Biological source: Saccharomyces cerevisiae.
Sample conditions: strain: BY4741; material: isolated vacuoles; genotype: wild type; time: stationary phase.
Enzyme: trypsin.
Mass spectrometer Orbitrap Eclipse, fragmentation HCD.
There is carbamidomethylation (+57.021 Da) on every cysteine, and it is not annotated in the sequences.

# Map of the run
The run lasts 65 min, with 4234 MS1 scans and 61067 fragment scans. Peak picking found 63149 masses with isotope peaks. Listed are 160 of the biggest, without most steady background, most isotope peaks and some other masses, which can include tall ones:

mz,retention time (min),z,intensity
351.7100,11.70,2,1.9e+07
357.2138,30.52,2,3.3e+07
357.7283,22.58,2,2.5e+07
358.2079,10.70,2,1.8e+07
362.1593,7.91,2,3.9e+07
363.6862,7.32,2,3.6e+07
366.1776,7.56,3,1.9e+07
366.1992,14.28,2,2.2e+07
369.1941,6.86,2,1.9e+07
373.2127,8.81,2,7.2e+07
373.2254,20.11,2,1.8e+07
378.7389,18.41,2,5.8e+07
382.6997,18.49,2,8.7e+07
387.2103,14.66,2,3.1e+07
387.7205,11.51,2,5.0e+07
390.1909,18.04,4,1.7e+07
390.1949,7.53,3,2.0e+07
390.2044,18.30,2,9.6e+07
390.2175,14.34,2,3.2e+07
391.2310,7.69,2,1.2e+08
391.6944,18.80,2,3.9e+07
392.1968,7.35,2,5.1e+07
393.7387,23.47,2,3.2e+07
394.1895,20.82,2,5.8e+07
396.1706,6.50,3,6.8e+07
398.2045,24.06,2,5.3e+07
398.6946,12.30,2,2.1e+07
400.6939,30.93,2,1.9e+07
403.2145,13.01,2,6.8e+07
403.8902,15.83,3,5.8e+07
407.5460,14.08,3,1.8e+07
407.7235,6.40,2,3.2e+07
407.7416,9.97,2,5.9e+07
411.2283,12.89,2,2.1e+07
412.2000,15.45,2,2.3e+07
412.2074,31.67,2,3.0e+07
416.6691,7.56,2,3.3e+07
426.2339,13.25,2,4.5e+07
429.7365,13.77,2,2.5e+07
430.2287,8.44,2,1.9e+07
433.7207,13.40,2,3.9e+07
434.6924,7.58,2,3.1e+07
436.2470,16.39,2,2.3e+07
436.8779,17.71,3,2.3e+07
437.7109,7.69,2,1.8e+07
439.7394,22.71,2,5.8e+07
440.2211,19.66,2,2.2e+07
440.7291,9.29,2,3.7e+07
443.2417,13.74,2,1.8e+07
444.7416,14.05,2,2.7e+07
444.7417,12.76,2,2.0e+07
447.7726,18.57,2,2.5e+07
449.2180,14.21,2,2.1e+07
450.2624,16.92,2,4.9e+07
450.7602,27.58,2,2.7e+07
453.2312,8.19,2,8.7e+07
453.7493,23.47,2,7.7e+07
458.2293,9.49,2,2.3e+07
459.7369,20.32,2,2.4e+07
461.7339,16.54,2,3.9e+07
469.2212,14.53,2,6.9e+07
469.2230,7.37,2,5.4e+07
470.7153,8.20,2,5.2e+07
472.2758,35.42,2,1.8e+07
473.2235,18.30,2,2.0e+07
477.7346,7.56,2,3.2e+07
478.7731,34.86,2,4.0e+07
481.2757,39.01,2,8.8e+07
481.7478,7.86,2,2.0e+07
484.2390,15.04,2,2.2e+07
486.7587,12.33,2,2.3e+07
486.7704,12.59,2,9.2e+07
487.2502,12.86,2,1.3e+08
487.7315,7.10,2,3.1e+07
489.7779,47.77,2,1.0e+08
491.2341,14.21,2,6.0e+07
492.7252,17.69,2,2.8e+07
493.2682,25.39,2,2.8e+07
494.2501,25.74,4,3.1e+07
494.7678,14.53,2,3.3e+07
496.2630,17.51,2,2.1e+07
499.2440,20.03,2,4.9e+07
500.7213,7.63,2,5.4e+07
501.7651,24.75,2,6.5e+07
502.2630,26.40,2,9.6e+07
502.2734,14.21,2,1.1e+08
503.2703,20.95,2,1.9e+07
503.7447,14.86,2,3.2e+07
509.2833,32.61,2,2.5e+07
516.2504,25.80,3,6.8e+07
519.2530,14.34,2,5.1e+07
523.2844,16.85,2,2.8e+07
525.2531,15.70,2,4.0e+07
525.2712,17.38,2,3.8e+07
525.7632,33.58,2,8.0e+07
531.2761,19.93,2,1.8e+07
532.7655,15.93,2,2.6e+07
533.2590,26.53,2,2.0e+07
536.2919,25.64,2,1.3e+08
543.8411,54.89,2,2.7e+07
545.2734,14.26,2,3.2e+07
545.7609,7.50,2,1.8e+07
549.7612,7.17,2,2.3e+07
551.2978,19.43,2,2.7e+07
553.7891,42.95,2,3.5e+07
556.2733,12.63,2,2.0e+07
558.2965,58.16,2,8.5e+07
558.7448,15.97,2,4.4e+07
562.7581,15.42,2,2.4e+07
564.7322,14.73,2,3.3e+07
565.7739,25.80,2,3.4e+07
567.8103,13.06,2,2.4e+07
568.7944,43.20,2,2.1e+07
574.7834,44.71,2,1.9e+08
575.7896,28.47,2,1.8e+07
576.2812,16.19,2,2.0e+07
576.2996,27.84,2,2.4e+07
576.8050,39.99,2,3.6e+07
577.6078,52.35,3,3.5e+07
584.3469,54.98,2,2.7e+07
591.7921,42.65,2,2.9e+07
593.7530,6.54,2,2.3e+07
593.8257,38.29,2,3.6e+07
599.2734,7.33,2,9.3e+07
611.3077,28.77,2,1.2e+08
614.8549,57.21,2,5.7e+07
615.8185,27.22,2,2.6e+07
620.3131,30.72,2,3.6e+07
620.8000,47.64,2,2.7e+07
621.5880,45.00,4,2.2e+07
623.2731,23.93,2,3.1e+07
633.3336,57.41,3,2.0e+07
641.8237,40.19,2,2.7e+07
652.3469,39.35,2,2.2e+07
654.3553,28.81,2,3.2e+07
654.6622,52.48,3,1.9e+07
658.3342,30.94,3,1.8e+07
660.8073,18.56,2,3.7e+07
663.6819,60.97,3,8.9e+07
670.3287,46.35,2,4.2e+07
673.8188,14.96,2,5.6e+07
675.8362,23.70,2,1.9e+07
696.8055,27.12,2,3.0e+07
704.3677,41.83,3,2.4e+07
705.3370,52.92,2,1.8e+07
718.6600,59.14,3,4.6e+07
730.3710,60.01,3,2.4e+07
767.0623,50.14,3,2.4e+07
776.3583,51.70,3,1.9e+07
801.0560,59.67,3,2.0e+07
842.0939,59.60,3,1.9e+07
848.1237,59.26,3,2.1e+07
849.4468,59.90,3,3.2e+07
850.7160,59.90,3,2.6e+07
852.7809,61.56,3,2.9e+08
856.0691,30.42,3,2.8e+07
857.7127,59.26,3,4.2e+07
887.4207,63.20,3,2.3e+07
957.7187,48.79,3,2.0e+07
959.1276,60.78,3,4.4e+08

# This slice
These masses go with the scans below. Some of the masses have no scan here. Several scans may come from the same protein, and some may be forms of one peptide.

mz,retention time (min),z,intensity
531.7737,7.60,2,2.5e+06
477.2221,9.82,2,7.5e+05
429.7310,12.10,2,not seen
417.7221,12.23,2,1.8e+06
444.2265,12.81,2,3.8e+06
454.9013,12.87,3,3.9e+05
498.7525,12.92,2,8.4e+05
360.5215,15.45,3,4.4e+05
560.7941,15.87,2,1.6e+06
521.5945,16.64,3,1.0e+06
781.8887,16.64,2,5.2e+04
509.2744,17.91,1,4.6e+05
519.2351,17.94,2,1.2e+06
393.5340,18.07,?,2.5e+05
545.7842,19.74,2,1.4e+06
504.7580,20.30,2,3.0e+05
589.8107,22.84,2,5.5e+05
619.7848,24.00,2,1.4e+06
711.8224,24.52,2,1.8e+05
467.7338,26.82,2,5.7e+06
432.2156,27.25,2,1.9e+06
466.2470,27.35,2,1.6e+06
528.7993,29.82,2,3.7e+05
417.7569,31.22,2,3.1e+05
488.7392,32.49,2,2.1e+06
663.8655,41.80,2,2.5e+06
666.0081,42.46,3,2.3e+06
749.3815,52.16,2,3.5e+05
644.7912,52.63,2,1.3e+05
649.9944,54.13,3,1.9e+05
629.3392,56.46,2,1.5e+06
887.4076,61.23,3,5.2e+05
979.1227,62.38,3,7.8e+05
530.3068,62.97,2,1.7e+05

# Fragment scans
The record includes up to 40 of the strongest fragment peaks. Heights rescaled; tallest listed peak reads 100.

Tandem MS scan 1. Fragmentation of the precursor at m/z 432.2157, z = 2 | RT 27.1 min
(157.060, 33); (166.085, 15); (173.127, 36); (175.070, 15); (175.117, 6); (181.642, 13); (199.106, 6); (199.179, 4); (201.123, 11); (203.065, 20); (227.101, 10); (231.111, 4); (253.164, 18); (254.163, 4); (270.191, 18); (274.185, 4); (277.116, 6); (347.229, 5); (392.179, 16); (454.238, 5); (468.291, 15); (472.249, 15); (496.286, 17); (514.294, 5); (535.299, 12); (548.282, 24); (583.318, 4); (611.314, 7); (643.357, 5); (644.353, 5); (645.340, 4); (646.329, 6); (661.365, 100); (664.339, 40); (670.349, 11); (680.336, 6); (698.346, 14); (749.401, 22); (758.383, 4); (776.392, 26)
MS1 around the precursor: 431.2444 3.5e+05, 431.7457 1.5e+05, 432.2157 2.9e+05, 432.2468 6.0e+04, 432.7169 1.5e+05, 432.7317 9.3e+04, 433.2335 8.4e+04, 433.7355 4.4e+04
Likeliest peptide: SDLRPEF [high]
Peak annotations:
* 166.085 = y1
* 392.179 = y3
* 548.282 = y4
* 661.365 = y5
* 776.392 = y6
* 203.065 = b2
* 472.249 = b4
* 698.346 = b6
* 277.116 = y2-H2O
* 643.357 = y5-H2O
* 758.383 = y6-H2O
* 454.238 = b4-H2O
* 680.336 = b6-H2O
* 175.070 = a2
* 670.349 = a6
* 199.106 = internal-PE-CO
* 227.101 = internal-PE
* 270.191 = internal-LR
* 496.286 = internal-LRPE

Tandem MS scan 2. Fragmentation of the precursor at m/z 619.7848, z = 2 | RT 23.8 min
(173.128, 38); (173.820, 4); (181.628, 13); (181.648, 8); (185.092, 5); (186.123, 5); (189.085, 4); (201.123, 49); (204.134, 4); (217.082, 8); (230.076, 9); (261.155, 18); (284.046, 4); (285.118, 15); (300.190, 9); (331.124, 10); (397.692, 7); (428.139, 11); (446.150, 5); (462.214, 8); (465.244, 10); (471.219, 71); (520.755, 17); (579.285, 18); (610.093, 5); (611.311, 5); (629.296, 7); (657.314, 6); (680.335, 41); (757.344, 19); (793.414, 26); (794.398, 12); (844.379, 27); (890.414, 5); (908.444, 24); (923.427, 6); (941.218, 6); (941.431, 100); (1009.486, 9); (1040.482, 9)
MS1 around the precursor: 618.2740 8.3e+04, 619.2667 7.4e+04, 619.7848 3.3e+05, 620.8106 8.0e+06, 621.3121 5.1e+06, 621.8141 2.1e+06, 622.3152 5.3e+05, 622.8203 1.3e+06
Likeliest peptide: GGDTDLTNGFGGK [high]
Peak annotations:
* 204.134 = y2
* 261.155 = y3
* 465.244 = y5
* 579.285 = y6
* 680.335 = y7
* 793.414 = y8
* 908.444 = y9
* 1009.486 = y10
* 230.076 = b3
* 331.124 = b4
* 446.150 = b5
* 186.123 = y2-H2O
* 428.139 = b5-H2O

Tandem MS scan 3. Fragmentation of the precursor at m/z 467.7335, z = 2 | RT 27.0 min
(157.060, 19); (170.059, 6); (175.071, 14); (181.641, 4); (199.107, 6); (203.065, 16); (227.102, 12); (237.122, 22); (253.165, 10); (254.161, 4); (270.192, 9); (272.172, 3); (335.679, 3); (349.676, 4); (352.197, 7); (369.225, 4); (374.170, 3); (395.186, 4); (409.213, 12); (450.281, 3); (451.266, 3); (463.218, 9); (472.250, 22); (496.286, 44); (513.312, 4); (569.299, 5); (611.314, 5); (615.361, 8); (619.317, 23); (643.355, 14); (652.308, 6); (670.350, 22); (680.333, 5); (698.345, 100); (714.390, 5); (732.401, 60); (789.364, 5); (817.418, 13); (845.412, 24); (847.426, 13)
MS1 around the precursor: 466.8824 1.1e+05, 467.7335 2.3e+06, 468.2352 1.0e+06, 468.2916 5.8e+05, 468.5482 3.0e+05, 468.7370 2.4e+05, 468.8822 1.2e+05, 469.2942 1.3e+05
Against scan 1, the neutral mass is about 71.04 Da heavier. The peaks in common include scan 1's b2, b4 and b6. Moved by the same mass: scan 1's y1 to 237.122 (y2 here), y3 to 463.218 (y4 here), y4 to 619.317 (y5 here), y5 to 732.401 (y6 here), y6 to 847.426 (y7 here).
Likeliest peptide: SDLRPEFA [high]
Peak annotations:
* 237.122 = y2
* 463.218 = y4
* 619.317 = y5
* 732.401 = y6
* 847.426 = y7
* 203.065 = b2
* 472.250 = b4
* 569.299 = b5
* 698.345 = b6
* 349.676 = b6 2+
* 845.412 = b7
* 714.390 = y6-H2O
* 680.333 = b6-H2O
* 175.071 = a2
* 670.350 = a6
* 817.418 = a7
* 199.107 = internal-PE-CO
* 227.102 = internal-PE
* 254.161 = internal-RP
* 270.192 = internal-LR
* 374.170 = internal-PEF
* 496.286 = internal-LRPE

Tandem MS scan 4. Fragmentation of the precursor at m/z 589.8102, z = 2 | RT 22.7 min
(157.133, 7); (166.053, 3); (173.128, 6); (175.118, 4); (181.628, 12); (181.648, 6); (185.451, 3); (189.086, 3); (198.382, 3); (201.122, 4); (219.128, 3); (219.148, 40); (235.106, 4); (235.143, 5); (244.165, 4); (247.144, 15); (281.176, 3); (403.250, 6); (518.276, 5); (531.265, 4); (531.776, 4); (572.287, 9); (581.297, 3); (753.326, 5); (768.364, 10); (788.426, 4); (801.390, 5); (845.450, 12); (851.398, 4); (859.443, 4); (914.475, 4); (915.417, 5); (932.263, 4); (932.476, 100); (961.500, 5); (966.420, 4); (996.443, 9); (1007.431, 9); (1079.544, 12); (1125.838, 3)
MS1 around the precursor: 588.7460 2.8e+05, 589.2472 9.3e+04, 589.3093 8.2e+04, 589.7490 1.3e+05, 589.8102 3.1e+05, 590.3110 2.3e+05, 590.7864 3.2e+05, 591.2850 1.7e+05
Likeliest peptide: VFSGNRPTTSI [high]
Peak annotations:
* 518.276 = y5
* 788.426 = y7
* 845.450 = y8
* 932.476 = y9
* 1079.544 = y10
* 247.144 = b2
* 859.443 = b8
* 201.122 = y2-H2O
* 914.475 = y9-H2O
* 531.265 = y10-H2O 2+
* 219.148 = a2
* 581.297 = prec-NH3 2+
* 189.086 = internal-TS
* 235.106 = internal-FS

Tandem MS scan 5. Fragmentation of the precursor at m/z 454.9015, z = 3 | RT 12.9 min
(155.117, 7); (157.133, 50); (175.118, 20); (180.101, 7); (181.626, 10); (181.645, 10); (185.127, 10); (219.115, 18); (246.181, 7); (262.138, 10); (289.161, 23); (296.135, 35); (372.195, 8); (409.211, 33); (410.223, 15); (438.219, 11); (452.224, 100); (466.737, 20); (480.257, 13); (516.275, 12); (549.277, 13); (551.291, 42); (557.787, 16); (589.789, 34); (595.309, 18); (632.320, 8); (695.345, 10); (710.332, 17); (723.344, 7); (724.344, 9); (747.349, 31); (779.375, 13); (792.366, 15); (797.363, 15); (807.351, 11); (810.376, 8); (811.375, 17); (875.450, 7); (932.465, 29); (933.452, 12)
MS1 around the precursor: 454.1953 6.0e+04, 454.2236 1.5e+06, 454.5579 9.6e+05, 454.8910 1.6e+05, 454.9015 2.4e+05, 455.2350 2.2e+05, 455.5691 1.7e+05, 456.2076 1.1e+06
Likeliest peptide: ALM[+15.9949]VGKDEEQVK [high]
Peak annotations:
* 246.181 = y2
* 632.320 = y5
* 747.349 = y6
* 875.450 = y7
* 438.219 = y7 2+
* 932.465 = y8
* 466.737 = y8 2+
* 516.275 = y9 2+
* 589.789 = y10 2+
* 185.127 = b2
* 557.787 = y10-CH4SO 2+
* 157.133 = a2

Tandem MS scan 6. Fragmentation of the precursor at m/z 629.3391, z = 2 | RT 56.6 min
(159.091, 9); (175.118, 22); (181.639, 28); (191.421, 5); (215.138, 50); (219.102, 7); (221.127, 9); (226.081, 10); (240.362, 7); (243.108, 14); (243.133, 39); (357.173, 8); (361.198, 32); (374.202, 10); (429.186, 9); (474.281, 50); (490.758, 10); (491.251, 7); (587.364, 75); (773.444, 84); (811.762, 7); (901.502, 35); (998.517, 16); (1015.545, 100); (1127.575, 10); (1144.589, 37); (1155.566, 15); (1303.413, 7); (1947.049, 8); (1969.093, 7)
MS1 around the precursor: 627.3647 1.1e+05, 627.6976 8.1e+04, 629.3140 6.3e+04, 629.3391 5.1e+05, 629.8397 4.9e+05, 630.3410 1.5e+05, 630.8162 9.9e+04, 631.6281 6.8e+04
Likeliest peptide: IENQWLLWR [high]
Peak annotations:
* 175.118 = y1
* 361.198 = y2
* 474.281 = y3
* 587.364 = y4
* 773.444 = y5
* 901.502 = y6
* 1015.545 = y7
* 1144.589 = y8
* 243.133 = b2
* 357.173 = b3
* 998.517 = y7-NH3
* 215.138 = a2
* 243.108 = internal-NQ
* 429.186 = internal-NQW
* 159.091 = immonium W

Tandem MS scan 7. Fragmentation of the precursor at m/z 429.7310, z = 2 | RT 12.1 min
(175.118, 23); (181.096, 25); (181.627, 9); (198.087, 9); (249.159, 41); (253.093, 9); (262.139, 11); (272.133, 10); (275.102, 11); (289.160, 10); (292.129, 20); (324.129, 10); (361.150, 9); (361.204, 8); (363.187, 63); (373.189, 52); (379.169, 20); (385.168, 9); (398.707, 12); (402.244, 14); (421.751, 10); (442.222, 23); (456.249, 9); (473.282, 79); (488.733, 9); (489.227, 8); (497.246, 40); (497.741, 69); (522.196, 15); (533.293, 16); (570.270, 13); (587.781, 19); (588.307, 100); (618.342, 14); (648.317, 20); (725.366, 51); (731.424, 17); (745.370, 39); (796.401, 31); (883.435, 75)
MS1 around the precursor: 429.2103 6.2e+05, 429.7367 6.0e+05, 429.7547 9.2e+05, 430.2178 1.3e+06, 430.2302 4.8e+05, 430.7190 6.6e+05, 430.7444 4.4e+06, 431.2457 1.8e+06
Likeliest peptide: IPDTAVDK [fairly high]
Peak annotations:
* 262.139 = y2
* 361.204 = y3
* 533.293 = y5
* 648.317 = y6
* 745.370 = y7
* 373.189 = y7 2+
Another precursor seems to contribute: IYQSAHDAINR, 3+, precursor 429.88. Ions: y1 175.118, y2 289.160, y3 402.244, y4 473.282, y5 588.307, y6 725.366, y7 796.401, y8 883.435

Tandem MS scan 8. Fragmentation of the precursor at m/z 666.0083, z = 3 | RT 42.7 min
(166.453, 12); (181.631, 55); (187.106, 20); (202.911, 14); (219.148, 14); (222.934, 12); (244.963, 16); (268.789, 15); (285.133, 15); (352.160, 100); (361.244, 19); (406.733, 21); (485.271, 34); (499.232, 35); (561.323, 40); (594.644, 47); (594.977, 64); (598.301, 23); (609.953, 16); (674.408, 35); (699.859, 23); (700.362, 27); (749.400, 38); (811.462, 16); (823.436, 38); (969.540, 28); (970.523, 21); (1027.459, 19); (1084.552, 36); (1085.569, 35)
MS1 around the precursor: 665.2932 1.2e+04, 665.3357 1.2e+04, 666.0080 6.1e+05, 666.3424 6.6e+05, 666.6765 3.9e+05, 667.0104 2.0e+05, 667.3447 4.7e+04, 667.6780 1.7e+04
Likeliest peptide: DVHFVSNIDGTHIAETLK [high]
Peak annotations:
* 361.244 = y3
* 561.323 = y5
* 674.408 = y6
* 811.462 = y7
* 969.540 = y9
* 485.271 = y9 2+
* 1084.552 = y10
* 699.859 = y13 2+
* 749.400 = y14 2+
* 594.644 = y16 3+
* 352.160 = b3
* 499.232 = b4
* 598.301 = b5
* 187.106 = a2
* 285.133 = internal-HF
* 594.977 = y16 3+ isotope
* 700.362 = y13 2+ isotope

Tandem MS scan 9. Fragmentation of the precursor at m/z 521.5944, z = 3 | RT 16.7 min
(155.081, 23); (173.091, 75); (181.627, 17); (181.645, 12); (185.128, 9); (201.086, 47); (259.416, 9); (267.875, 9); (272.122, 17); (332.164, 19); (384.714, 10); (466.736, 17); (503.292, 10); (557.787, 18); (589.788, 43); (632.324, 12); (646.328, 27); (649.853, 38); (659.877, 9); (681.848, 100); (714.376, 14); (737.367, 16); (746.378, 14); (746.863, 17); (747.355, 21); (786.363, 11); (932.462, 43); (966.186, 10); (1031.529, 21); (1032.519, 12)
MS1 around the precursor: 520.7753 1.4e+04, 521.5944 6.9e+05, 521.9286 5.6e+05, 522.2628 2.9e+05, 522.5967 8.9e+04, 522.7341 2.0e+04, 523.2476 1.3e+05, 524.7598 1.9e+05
Against scan 5, the neutral mass is about 200.08 Da heavier. The peaks in common include that scan's y5, y6, y8, y8 2+ and y10 2+.
Likeliest peptide: AEALM[+15.9949]VGKDEEQVK [high]
Peak annotations:
* 503.292 = y4
* 632.324 = y5
* 747.355 = y6
* 932.462 = y8
* 466.736 = y8 2+
* 1031.529 = y9
* 589.788 = y10 2+
* 646.328 = y11 2+
* 681.848 = y12 2+
* 746.378 = y13 2+
* 201.086 = b2
* 272.122 = b3
* 557.787 = y10-CH4SO 2+
* 649.853 = y12-CH4SO 2+
* 737.367 = y13-H2O 2+
* 173.091 = a2
* 185.128 = internal-AL
* 332.164 = internal-ALM[+15.9949]

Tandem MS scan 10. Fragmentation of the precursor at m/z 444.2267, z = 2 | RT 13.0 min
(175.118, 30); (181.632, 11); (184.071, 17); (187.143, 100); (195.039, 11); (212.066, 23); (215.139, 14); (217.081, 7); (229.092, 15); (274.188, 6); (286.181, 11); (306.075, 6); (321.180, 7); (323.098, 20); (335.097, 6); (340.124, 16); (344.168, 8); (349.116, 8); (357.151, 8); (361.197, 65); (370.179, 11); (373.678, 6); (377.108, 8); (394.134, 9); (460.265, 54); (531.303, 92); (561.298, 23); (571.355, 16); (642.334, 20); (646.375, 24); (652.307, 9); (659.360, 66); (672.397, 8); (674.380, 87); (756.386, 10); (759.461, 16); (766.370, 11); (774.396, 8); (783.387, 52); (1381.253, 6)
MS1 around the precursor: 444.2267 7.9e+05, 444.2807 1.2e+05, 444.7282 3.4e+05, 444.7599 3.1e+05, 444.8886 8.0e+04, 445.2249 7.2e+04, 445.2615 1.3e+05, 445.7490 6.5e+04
Likeliest peptide: NNQAVWR [high]
Peak annotations:
* 175.118 = y1
* 361.197 = y2
* 460.265 = y3
* 531.303 = y4
* 659.360 = y5
* 229.092 = b2
* 357.151 = b3
* 344.168 = y2-NH3
* 642.334 = y5-NH3
* 212.066 = b2-NH3
* 340.124 = b3-NH3

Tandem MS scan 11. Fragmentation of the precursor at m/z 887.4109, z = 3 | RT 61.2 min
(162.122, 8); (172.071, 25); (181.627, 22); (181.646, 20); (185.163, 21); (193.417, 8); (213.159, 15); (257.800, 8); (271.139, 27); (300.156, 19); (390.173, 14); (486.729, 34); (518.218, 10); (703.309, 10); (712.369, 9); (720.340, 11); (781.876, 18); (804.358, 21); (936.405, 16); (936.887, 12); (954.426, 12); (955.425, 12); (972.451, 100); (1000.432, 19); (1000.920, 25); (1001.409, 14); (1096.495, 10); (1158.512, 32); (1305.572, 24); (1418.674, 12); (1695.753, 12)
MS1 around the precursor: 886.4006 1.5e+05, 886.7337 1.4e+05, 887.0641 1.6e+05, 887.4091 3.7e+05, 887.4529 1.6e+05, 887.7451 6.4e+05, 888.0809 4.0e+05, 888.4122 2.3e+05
Likeliest peptide: GNVFTDYSTGSILFGEPATNAQHSF [fairly high]
Peak annotations:
* 390.173 = y3
* 703.309 = y6
* 804.358 = y7
* 972.451 = y9
* 486.729 = y9 2+
* 1158.512 = y11
* 1305.572 = y12
* 1418.674 = y13
* 172.071 = b2
* 271.139 = b3
* 954.426 = y9-H2O
* 955.425 = y9-NH3

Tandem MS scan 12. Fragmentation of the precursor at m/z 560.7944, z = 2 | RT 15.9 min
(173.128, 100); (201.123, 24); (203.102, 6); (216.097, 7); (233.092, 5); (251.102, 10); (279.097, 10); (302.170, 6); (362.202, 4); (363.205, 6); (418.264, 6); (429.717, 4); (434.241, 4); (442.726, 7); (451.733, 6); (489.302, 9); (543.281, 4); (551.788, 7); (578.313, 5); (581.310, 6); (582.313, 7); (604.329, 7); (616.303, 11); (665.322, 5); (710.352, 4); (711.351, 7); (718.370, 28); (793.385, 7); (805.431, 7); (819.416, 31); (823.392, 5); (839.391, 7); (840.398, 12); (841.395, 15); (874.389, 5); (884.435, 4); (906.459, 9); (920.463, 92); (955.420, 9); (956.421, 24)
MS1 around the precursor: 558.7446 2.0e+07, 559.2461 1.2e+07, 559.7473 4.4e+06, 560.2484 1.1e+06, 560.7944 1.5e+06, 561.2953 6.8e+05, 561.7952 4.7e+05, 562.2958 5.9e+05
Likeliest peptide: SITTNDASAIK [high]
Peak annotations:
* 418.264 = y4
* 489.302 = y5
* 604.329 = y6
* 718.370 = y7
* 819.416 = y8
* 920.463 = y9
* 201.123 = b2
* 302.170 = b3
* 451.733 = y9-H2O 2+
* 173.128 = a2
* 551.788 = prec-H2O 2+
* 203.102 = internal-TT
* 216.097 = internal-TN

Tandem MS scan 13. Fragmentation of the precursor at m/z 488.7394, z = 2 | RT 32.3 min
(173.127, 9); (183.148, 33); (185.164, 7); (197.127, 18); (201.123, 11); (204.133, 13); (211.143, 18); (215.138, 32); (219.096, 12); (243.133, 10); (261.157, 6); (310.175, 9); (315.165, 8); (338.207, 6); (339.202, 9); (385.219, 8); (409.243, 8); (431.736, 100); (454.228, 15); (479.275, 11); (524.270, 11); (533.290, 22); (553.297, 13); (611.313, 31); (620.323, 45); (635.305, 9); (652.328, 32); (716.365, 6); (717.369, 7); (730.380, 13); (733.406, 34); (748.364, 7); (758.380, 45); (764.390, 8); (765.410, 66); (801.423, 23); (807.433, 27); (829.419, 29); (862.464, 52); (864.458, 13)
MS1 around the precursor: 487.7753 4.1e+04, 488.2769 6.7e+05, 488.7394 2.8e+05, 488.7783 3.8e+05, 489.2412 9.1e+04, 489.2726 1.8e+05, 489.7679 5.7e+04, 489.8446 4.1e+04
Likeliest peptide: DLRPEFAE [high]
Peak annotations:
* 219.096 = y2
* 748.364 = y6
* 385.219 = b3
* 611.313 = b5
* 758.380 = b6
* 829.419 = b7
* 201.123 = a2
* 801.423 = a7

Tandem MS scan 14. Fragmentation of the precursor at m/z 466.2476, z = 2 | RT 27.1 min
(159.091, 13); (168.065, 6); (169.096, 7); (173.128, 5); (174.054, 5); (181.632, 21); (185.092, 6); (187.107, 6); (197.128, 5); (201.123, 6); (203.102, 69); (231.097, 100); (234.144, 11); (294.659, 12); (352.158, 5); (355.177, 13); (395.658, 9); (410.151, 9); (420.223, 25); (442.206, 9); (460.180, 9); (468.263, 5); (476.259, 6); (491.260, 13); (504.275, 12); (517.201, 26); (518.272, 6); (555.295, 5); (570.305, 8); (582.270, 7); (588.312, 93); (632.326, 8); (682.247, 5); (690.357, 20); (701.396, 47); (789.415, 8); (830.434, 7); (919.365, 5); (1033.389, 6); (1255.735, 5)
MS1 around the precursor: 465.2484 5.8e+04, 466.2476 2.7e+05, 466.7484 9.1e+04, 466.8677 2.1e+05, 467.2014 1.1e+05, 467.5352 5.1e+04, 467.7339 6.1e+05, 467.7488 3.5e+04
Likeliest peptide: TELPAWSK [high]
Peak annotations:
* 234.144 = y2
* 420.223 = y3
* 491.260 = y4
* 588.312 = y5
* 294.659 = y5 2+
* 701.396 = y6
* 830.434 = y7
* 231.097 = b2
* 570.305 = y5-H2O
* 203.102 = a2
* 169.096 = internal-PA
* 355.177 = internal-PAW
* 442.206 = internal-PAWS
* 468.263 = internal-LPAW
* 159.091 = immonium W

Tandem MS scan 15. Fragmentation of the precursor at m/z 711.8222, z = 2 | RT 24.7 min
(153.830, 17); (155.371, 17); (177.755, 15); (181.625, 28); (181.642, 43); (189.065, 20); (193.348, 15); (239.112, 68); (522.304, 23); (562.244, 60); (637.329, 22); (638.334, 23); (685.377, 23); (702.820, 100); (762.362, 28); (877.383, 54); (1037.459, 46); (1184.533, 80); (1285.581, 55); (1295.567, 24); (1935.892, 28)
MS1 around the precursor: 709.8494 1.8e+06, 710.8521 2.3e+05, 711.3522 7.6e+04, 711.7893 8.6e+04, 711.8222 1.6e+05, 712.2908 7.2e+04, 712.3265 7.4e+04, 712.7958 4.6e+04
Likeliest peptide: HTFGNNDDSFIR [fairly high]
Peak annotations:
* 522.304 = y4
* 637.329 = y5
* 1037.459 = y9
* 1184.533 = y10
* 1285.581 = y11
* 239.112 = b2
* 702.820 = prec-H2O 2+

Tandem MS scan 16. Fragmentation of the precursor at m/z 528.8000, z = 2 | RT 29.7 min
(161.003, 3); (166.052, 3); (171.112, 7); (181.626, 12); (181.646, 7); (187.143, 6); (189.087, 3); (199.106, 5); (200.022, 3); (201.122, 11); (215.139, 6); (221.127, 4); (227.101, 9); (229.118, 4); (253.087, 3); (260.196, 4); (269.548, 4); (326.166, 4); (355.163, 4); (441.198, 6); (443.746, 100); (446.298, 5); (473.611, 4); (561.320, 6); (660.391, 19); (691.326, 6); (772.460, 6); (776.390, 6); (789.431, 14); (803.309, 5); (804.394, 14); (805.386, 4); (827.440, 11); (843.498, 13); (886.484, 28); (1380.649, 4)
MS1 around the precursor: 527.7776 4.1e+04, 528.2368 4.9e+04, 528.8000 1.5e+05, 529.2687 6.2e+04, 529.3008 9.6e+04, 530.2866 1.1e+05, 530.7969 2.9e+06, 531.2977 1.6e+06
Likeliest peptide: VAPEVDSVLK [high]
Peak annotations:
* 260.196 = y2
* 446.298 = y4
* 561.320 = y5
* 660.391 = y6
* 789.431 = y7
* 886.484 = y8
* 443.746 = y8 2+
* 171.112 = b2
* 199.106 = internal-PE-CO
* 201.122 = internal-EV-CO
* 227.101 = internal-PE
* 229.118 = internal-EV
* 441.198 = internal-PEVD

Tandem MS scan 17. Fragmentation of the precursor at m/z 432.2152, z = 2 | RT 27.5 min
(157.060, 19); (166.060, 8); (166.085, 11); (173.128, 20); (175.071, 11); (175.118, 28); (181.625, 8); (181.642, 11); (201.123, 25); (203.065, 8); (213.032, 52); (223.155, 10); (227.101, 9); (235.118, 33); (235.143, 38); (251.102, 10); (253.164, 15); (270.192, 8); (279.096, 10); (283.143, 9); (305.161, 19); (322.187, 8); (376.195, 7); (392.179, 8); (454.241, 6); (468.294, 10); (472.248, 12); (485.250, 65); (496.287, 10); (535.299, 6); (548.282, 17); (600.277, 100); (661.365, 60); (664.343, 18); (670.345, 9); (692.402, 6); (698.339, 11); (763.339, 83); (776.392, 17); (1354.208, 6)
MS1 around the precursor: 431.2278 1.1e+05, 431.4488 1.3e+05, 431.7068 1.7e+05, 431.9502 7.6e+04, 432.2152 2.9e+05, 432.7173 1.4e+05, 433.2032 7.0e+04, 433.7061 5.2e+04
The same precursor as scan 1 and at about the same time. Shared peaks include that scan's b2, b4, b6, y1, y3, y4, y5 and y6.
Likeliest peptide: SDLRPEF [high]
Peak annotations:
* 166.085 = y1
* 392.179 = y3
* 548.282 = y4
* 661.365 = y5
* 776.392 = y6
* 203.065 = b2
* 472.248 = b4
* 698.339 = b6
* 454.241 = b4-H2O
* 175.071 = a2
* 670.345 = a6
* 496.287 = internal-LRPE

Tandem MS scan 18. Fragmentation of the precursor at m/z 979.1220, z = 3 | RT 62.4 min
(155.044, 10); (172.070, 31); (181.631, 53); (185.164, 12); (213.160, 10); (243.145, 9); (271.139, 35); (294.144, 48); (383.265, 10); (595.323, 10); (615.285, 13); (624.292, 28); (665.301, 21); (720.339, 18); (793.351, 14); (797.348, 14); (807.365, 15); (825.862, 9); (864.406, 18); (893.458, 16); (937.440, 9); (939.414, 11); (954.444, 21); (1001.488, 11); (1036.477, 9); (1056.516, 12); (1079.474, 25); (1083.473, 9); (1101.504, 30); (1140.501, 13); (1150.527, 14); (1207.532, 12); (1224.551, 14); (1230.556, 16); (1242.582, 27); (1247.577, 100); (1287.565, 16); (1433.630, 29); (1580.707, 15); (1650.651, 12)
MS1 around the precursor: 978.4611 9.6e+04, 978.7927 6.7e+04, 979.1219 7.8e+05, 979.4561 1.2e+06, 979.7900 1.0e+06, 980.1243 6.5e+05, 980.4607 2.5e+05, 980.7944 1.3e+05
Against scan 11, the neutral mass is about 275.13 Da heavier. Shared peaks include that scan's b2 and b3. Moved by the same mass, divided by the ion's charge: that scan's y3 to 665.301 (y5 here), y7 to 1079.474 (y9 here), y9 to 1247.577 (y11 here), y9 2+ to 624.292 (y11 2+ here), y11 to 1433.630 (y13 here).
Likeliest peptide: GNVFTDYSTGSILFGEPATNAQHSFFQ [high]
Peak annotations:
* 294.144 = y2
* 665.301 = y5
* 793.351 = y6
* 864.406 = y7
* 1079.474 = y9
* 1150.527 = y10
* 1247.577 = y11
* 624.292 = y11 2+
* 1433.630 = y13
* 1580.707 = y14
* 172.070 = b2
* 271.139 = b3
* 797.348 = b7
* 1242.582 = b12
* 1230.556 = y11-NH3
* 615.285 = y11-H2O 2+
* 155.044 = b2-NH3
* 1224.551 = b12-H2O
* 243.145 = a3

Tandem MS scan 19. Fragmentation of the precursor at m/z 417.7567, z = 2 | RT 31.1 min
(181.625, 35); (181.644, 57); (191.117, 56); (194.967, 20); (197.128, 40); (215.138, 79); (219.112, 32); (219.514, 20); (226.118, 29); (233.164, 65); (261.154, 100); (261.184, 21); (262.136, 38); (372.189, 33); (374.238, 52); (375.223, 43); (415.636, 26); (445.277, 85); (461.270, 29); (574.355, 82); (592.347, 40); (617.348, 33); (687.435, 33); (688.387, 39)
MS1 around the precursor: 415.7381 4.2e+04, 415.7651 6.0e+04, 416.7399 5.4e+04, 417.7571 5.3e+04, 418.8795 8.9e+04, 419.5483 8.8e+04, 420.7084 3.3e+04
Likeliest peptide: IFLSLNK [fairly high]
Peak annotations:
* 261.154 = y2
* 374.238 = b3
* 461.270 = b4
* 574.355 = b5
* 233.164 = a2

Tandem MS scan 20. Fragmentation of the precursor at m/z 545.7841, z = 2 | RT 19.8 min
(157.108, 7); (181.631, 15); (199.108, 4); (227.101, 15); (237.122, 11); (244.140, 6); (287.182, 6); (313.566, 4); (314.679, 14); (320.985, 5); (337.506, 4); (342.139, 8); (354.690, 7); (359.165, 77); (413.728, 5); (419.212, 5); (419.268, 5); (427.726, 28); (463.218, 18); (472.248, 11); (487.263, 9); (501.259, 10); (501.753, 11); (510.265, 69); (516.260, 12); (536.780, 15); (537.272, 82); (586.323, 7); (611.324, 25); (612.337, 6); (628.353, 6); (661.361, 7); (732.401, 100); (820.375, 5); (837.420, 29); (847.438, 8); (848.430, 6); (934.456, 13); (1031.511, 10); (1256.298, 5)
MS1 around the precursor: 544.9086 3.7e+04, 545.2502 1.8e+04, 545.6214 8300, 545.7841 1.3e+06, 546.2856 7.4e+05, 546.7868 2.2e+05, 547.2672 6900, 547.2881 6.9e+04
Relative to scan 3, the neutral mass is about 156.10 Da heavier. The peaks in common include that scan's y2, y4 and y6. Moved by the same mass, divided by the ion's charge: that scan's b2 to 359.165 (b3 here), b4 to 628.353 (b5 here), b6 2+ to 427.726 (b7 2+ here).
Likeliest peptide: RSDLRPEFA [high]
Peak annotations:
* 237.122 = y2
* 463.218 = y4
* 732.401 = y6
* 934.456 = y8
* 244.140 = b2
* 359.165 = b3
* 472.248 = b4
* 628.353 = b5
* 314.679 = b5 2+
* 427.726 = b7 2+
* 501.259 = b8 2+
* 342.139 = b3-NH3
* 611.324 = b5-NH3
* 354.690 = b6-NH3 2+
* 837.420 = b7-NH3
* 419.212 = b7-NH3 2+
* 536.780 = prec-H2O 2+
* 537.272 = prec-NH3 2+
* 199.108 = internal-PE-CO
* 227.101 = internal-PE

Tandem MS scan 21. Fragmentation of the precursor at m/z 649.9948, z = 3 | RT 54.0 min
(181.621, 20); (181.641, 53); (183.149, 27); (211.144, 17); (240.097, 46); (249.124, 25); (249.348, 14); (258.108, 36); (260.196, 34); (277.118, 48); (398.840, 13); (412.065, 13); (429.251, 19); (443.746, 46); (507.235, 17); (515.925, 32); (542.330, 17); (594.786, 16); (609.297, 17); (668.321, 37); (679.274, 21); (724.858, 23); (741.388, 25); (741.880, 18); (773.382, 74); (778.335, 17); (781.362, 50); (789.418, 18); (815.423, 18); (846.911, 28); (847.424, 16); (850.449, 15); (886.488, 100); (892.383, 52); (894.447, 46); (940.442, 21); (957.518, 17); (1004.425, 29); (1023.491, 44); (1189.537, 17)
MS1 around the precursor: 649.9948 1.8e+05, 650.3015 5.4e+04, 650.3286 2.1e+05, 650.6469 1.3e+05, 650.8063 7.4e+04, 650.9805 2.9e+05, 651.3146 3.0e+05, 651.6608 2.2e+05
Against scan 16, the neutral mass is about 891.38 Da heavier. The peaks in common include that scan's y2, y8 and y8 2+.
Likeliest peptide: PM[+15.9949]YVDGVNVAPEVDSVLK [fairly high]
Peak annotations:
* 260.196 = y2
* 886.488 = y8
* 443.746 = y8 2+
* 957.518 = y9
* 679.274 = b6
* 778.335 = b7
* 892.383 = b8

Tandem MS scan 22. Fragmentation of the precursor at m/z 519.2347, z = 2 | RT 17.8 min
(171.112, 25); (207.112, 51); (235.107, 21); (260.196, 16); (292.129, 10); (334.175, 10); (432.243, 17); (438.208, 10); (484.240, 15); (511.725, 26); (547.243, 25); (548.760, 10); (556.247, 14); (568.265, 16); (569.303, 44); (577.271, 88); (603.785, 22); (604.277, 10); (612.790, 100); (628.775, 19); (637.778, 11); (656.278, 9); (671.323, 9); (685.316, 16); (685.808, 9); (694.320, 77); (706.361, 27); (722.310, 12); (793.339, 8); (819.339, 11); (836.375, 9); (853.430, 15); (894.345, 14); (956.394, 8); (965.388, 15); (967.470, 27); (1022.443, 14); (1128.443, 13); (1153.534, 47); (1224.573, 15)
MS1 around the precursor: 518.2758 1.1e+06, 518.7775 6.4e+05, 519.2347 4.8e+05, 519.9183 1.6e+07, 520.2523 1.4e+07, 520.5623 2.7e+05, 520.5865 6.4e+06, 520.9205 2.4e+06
Likeliest peptide: GNNDDSFIR [low]
Peak annotations: nothing assigned

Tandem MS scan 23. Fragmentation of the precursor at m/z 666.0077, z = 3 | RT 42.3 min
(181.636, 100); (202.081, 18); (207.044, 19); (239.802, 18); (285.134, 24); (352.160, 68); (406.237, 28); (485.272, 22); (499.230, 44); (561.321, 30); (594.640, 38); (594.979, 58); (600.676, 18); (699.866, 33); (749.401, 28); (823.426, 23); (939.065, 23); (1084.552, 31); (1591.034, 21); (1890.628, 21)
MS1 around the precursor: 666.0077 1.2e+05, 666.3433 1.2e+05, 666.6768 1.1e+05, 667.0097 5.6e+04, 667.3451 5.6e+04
Same precursor as scan 8 and at about the same time. Recurring here: that scan's b3, b4, y5, y9 2+, y10, y13 2+, y14 2+ and y16 3+.
Likeliest peptide: DVHFVSNIDGTHIAETLK [fairly high]
Peak annotations:
* 561.321 = y5
* 406.237 = y7 2+
* 485.272 = y9 2+
* 1084.552 = y10
* 699.866 = y13 2+
* 749.401 = y14 2+
* 594.640 = y16 3+
* 352.160 = b3
* 499.230 = b4
* 202.081 = internal-SN
* 285.134 = internal-HF
* 594.979 = y16 3+ isotope

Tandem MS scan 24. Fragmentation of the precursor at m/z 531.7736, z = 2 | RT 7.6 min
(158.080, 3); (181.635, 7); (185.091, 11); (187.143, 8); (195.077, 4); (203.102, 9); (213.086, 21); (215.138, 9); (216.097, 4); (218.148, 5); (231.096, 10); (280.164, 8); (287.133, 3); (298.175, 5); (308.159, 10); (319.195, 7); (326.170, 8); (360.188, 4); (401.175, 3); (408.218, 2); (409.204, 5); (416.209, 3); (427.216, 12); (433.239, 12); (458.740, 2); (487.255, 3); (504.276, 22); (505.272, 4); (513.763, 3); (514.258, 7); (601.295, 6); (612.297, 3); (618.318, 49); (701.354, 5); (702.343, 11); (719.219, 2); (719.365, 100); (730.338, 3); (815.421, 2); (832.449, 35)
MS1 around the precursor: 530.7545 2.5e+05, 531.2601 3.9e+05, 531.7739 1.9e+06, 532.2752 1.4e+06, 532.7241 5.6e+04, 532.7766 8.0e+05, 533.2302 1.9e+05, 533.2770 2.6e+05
Likeliest peptide: ETITNANTAK [high]
Peak annotations:
* 218.148 = y2
* 319.195 = y3
* 433.239 = y4
* 504.276 = y5
* 618.318 = y6
* 719.365 = y7
* 360.188 = y7 2+
* 832.449 = y8
* 231.096 = b2
* 416.209 = y4-NH3
* 601.295 = y6-NH3
* 701.354 = y7-H2O
* 702.343 = y7-NH3
* 815.421 = y8-NH3
* 408.218 = y8-NH3 2+
* 458.740 = y9-NH3 2+
* 213.086 = b2-H2O
* 326.170 = b3-H2O
* 427.216 = b4-H2O
* 612.297 = b6-H2O
* 203.102 = a2
* 187.143 = internal-TI-CO
* 215.138 = internal-TI
* 216.097 = internal-TN
* 287.133 = internal-TNA
* 401.175 = internal-TNAN

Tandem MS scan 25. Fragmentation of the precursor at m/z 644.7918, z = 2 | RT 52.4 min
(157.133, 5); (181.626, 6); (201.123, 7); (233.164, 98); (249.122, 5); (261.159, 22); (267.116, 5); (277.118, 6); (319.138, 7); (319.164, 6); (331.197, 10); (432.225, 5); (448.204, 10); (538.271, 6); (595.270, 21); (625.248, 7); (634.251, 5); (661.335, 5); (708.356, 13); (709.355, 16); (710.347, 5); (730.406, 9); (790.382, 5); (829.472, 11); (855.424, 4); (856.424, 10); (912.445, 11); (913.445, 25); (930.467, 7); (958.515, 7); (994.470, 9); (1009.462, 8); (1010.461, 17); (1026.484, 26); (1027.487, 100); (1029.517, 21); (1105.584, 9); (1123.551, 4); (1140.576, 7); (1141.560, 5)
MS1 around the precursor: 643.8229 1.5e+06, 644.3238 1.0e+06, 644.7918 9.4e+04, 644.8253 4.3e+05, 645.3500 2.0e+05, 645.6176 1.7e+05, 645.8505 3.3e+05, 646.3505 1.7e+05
Likeliest peptide: M[+15.9949]FGFESWVGGR [medium]
Peak annotations:
* 661.335 = y6
* 790.382 = y7
* 994.470 = y9
* 1141.560 = y10
* 1123.551 = y10-H2O
* 267.116 = a2

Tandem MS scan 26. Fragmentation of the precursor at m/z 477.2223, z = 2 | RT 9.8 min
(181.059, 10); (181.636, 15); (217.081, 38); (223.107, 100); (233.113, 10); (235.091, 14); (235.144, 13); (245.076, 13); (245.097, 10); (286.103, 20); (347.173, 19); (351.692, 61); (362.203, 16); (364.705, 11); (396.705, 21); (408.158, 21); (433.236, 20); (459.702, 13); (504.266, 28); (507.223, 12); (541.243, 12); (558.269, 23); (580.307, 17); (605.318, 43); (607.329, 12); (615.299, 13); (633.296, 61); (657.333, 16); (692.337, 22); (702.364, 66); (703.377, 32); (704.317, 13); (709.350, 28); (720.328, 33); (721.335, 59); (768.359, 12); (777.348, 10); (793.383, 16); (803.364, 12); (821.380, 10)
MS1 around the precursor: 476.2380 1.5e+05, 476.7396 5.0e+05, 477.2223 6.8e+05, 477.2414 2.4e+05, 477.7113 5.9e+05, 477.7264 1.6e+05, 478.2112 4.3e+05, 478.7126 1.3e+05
Likeliest peptide: ANKPM[+15.9949]YVD [low]
Peak annotations:
* 233.113 = y2
* 768.359 = y6
* 558.269 = b5
* 721.335 = b6
* 541.243 = b5-NH3
* 657.333 = b6-CH4SO
* 704.317 = b6-NH3
* 803.364 = b7-NH3

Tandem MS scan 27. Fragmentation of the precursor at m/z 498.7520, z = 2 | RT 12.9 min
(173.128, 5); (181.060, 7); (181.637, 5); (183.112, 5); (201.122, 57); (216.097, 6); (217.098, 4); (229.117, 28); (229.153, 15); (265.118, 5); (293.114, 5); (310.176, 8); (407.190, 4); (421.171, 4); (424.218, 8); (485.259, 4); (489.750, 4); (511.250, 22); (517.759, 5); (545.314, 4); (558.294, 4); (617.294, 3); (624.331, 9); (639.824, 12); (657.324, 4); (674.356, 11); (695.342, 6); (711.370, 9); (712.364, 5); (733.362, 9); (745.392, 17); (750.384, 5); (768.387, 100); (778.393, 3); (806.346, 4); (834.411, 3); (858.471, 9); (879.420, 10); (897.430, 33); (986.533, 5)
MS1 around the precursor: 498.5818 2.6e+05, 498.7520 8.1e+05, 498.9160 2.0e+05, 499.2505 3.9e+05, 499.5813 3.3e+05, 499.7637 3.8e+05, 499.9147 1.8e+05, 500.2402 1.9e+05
Likeliest peptide: VEGSISNYK [high]
Peak annotations:
* 310.176 = y2
* 424.218 = y3
* 511.250 = y4
* 624.331 = y5
* 711.370 = y6
* 768.387 = y7
* 897.430 = y8
* 229.117 = b2
* 407.190 = y3-NH3
* 879.420 = y8-H2O
* 201.122 = a2
* 489.750 = prec-H2O 2+

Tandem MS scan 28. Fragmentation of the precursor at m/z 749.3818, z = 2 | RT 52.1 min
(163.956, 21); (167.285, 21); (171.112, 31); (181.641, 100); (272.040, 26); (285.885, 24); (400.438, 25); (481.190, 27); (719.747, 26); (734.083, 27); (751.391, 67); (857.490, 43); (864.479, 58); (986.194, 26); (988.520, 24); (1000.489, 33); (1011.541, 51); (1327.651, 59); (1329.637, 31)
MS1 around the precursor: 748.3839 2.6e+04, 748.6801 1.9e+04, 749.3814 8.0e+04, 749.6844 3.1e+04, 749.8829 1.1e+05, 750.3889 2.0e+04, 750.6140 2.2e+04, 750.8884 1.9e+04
Likeliest peptide: VAGGSDFLNDYVLK [fairly high]
Peak annotations:
* 751.391 = y6
* 864.479 = y7
* 1011.541 = y8
* 1327.651 = y12
* 171.112 = b2

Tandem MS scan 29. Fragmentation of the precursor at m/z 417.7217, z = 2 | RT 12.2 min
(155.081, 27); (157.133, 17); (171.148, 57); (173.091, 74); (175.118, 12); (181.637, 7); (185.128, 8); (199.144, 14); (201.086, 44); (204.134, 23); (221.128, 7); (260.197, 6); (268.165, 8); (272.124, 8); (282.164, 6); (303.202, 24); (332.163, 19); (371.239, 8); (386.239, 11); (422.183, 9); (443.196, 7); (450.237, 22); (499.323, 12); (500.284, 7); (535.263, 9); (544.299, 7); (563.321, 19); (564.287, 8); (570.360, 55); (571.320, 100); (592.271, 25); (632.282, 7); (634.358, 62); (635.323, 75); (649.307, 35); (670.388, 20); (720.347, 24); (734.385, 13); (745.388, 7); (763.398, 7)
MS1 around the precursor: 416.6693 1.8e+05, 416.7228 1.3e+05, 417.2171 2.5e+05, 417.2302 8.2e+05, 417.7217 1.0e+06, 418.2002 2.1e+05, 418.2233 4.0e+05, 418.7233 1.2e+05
Against scan 9, the neutral mass is about 728.33 Da lighter. Recurring here: scan 9's b2 and b3. Moved by the same mass, divided by the ion's charge: scan 9's y8 to 204.134 (y2 here), y9 to 303.202 (y3 here), y11 2+ to 282.164 (y5 2+ here).
Likeliest peptide: AEALM[+15.9949]VGK [high]
Peak annotations:
* 204.134 = y2
* 303.202 = y3
* 450.237 = y4
* 563.321 = y5
* 282.164 = y5 2+
* 634.358 = y6
* 763.398 = y7
* 201.086 = b2
* 272.124 = b3
* 386.239 = y4-CH4SO
* 499.323 = y5-CH4SO
* 570.360 = y6-CH4SO
* 745.388 = y7-H2O
* 173.091 = a2
* 332.163 = internal-ALM[+15.9949]

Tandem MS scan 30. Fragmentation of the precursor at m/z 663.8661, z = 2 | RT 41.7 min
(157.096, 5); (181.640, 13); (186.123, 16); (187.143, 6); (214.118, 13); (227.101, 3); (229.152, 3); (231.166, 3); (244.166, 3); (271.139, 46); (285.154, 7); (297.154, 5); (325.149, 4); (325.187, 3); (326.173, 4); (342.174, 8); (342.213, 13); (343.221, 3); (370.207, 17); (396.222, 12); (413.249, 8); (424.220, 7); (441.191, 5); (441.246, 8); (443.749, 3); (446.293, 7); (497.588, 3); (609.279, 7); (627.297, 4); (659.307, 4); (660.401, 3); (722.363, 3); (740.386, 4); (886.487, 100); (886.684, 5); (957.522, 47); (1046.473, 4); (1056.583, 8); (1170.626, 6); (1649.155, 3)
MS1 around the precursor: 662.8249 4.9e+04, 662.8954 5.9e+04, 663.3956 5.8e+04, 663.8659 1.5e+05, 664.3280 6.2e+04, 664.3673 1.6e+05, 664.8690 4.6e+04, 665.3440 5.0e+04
Against scan 16, this peptide measures about 270.13 Da heavier. Recurring here: that scan's y4, y6, y8 and y8 2+. Shifted by that mass: scan 16's b2 to 441.246 (b5 here).
Likeliest peptide: GVNVAPEVDSVLK [high]
Peak annotations:
* 446.293 = y4
* 660.401 = y6
* 886.487 = y8
* 443.749 = y8 2+
* 957.522 = y9
* 1056.583 = y10
* 1170.626 = y11
* 157.096 = b2
* 271.139 = b3
* 370.207 = b4
* 441.246 = b5
* 424.220 = b5-NH3
* 342.213 = a4
* 413.249 = a5
* 186.123 = internal-VN-CO
* 214.118 = internal-VN
* 227.101 = internal-PE
* 285.154 = internal-NVA
* 326.173 = internal-PEV
* 627.297 = internal-PEVDSV

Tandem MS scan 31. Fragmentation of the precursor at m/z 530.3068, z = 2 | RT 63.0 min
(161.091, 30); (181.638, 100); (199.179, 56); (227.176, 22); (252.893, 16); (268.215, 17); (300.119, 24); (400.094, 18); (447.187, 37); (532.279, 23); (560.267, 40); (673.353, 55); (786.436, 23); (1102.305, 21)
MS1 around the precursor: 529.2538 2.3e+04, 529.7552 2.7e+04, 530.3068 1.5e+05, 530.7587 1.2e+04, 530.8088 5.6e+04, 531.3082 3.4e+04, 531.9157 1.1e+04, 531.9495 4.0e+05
Likeliest peptide: LIPSDFILAA [fairly high]
Peak annotations:
* 161.091 = y2
* 227.176 = b2
* 673.353 = b6
* 786.436 = b7
* 199.179 = a2
* 300.119 = internal-PSD
* 447.187 = internal-PSDF

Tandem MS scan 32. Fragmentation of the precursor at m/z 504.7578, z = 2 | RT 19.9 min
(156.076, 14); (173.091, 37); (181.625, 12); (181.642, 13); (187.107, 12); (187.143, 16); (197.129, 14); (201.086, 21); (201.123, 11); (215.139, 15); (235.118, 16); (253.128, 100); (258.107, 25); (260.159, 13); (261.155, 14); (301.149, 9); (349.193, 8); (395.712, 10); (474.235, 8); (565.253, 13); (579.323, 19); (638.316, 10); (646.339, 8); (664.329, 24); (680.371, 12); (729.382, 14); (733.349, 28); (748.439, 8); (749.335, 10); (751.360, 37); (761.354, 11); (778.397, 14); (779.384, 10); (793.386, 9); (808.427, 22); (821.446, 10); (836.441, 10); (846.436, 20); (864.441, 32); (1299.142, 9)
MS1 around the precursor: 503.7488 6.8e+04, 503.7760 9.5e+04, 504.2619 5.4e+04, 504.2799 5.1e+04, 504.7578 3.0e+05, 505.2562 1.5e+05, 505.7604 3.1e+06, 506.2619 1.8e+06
Likeliest peptide: AEGATGGLVPH [high]
Peak annotations:
* 156.076 = y1
* 253.128 = y2
* 579.323 = y6
* 680.371 = y7
* 808.427 = y9
* 201.086 = b2
* 258.107 = b3
* 235.118 = y2-H2O
* 395.712 = y9-H2O 2+
* 173.091 = a2

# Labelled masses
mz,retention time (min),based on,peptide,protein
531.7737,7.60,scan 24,ETITNANTAK,PGI1
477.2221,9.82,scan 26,ANKPM[+15.9949]YVD (uncertain),"PGI1, if the peptide is right"
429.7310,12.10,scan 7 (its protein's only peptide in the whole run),IPDTAVDK,SYN8 (rests on one peptide)
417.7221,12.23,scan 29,AEALM[+15.9949]VGK,PGI1
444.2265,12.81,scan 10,NNQAVWR,VMA9
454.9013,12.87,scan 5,ALM[+15.9949]VGKDEEQVK,PGI1
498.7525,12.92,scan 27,VEGSISNYK,UBX3
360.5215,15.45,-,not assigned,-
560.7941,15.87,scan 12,SITTNDASAIK,SNU13
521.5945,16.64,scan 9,AEALM[+15.9949]VGKDEEQVK,PGI1
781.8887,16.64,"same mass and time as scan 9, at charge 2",AEALM[+15.9949]VGKDEEQVK,PGI1
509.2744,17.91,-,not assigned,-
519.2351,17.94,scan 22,GNNDDSFIR (uncertain),"UBX3, if the peptide is right"
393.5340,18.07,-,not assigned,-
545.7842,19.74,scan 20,RSDLRPEFA,VMA9
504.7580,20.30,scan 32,AEGATGGLVPH,PGI1
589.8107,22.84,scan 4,VFSGNRPTTSI,PGI1
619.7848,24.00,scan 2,GGDTDLTNGFGGK,CPR3
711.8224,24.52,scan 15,HTFGNNDDSFIR,UBX3
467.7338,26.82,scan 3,SDLRPEFA,VMA9
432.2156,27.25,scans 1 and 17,SDLRPEF,VMA9
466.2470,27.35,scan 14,TELPAWSK,PGI1
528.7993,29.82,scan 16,VAPEVDSVLK,PGI1
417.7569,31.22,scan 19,IFLSLNK,GPA1
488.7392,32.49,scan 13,DLRPEFAE,VMA9
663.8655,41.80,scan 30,GVNVAPEVDSVLK,PGI1
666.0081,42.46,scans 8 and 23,DVHFVSNIDGTHIAETLK,PGI1
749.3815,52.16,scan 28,VAGGSDFLNDYVLK,GPA1
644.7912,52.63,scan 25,M[+15.9949]FGFESWVGGR (uncertain),"PGI1, if the peptide is right"
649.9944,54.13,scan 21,PM[+15.9949]YVDGVNVAPEVDSVLK,PGI1
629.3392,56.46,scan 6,IENQWLLWR,UBX3
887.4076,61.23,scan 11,GNVFTDYSTGSILFGEPATNAQHSF,PGI1
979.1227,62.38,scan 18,GNVFTDYSTGSILFGEPATNAQHSFFQ,PGI1
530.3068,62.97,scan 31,LIPSDFILAA,PGI1

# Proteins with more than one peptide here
- Scans 1, 3, 10, 13, 17 and 20: 5 peptides of V-type proton ATPase subunit e (VMA9, Q3E7B6). These scans cover residues 28-34 and 64-73 of its 73 residues.
- Scans 4, 5, 8, 9, 11, 14, 16, 18, 21, 23, 24, 29, 30, 31 and 32: 14 peptides of Glucose-6-phosphate isomerase (PGI1, P12709). These scans cover residues 13-20, 119-136, 188-205, 225-234, 376-402, 410-419, 442-466 and 468-478 of its 554 residues. Scans 25 and 26 may belong here too.
- Scans 6, 15 and 27: 3 peptides of UBX domain-containing protein 3 (UBX3, Q12229). These scans cover residues 6-17, 261-269 and 338-346 of its 455 residues. Scan 22 may belong here too.
- Scans 19 and 28: 2 peptides of Guanine nucleotide-binding protein alpha-1 subunit (GPA1, P08539). These scans cover residues 134-147 and 426-432 of its 472 residues.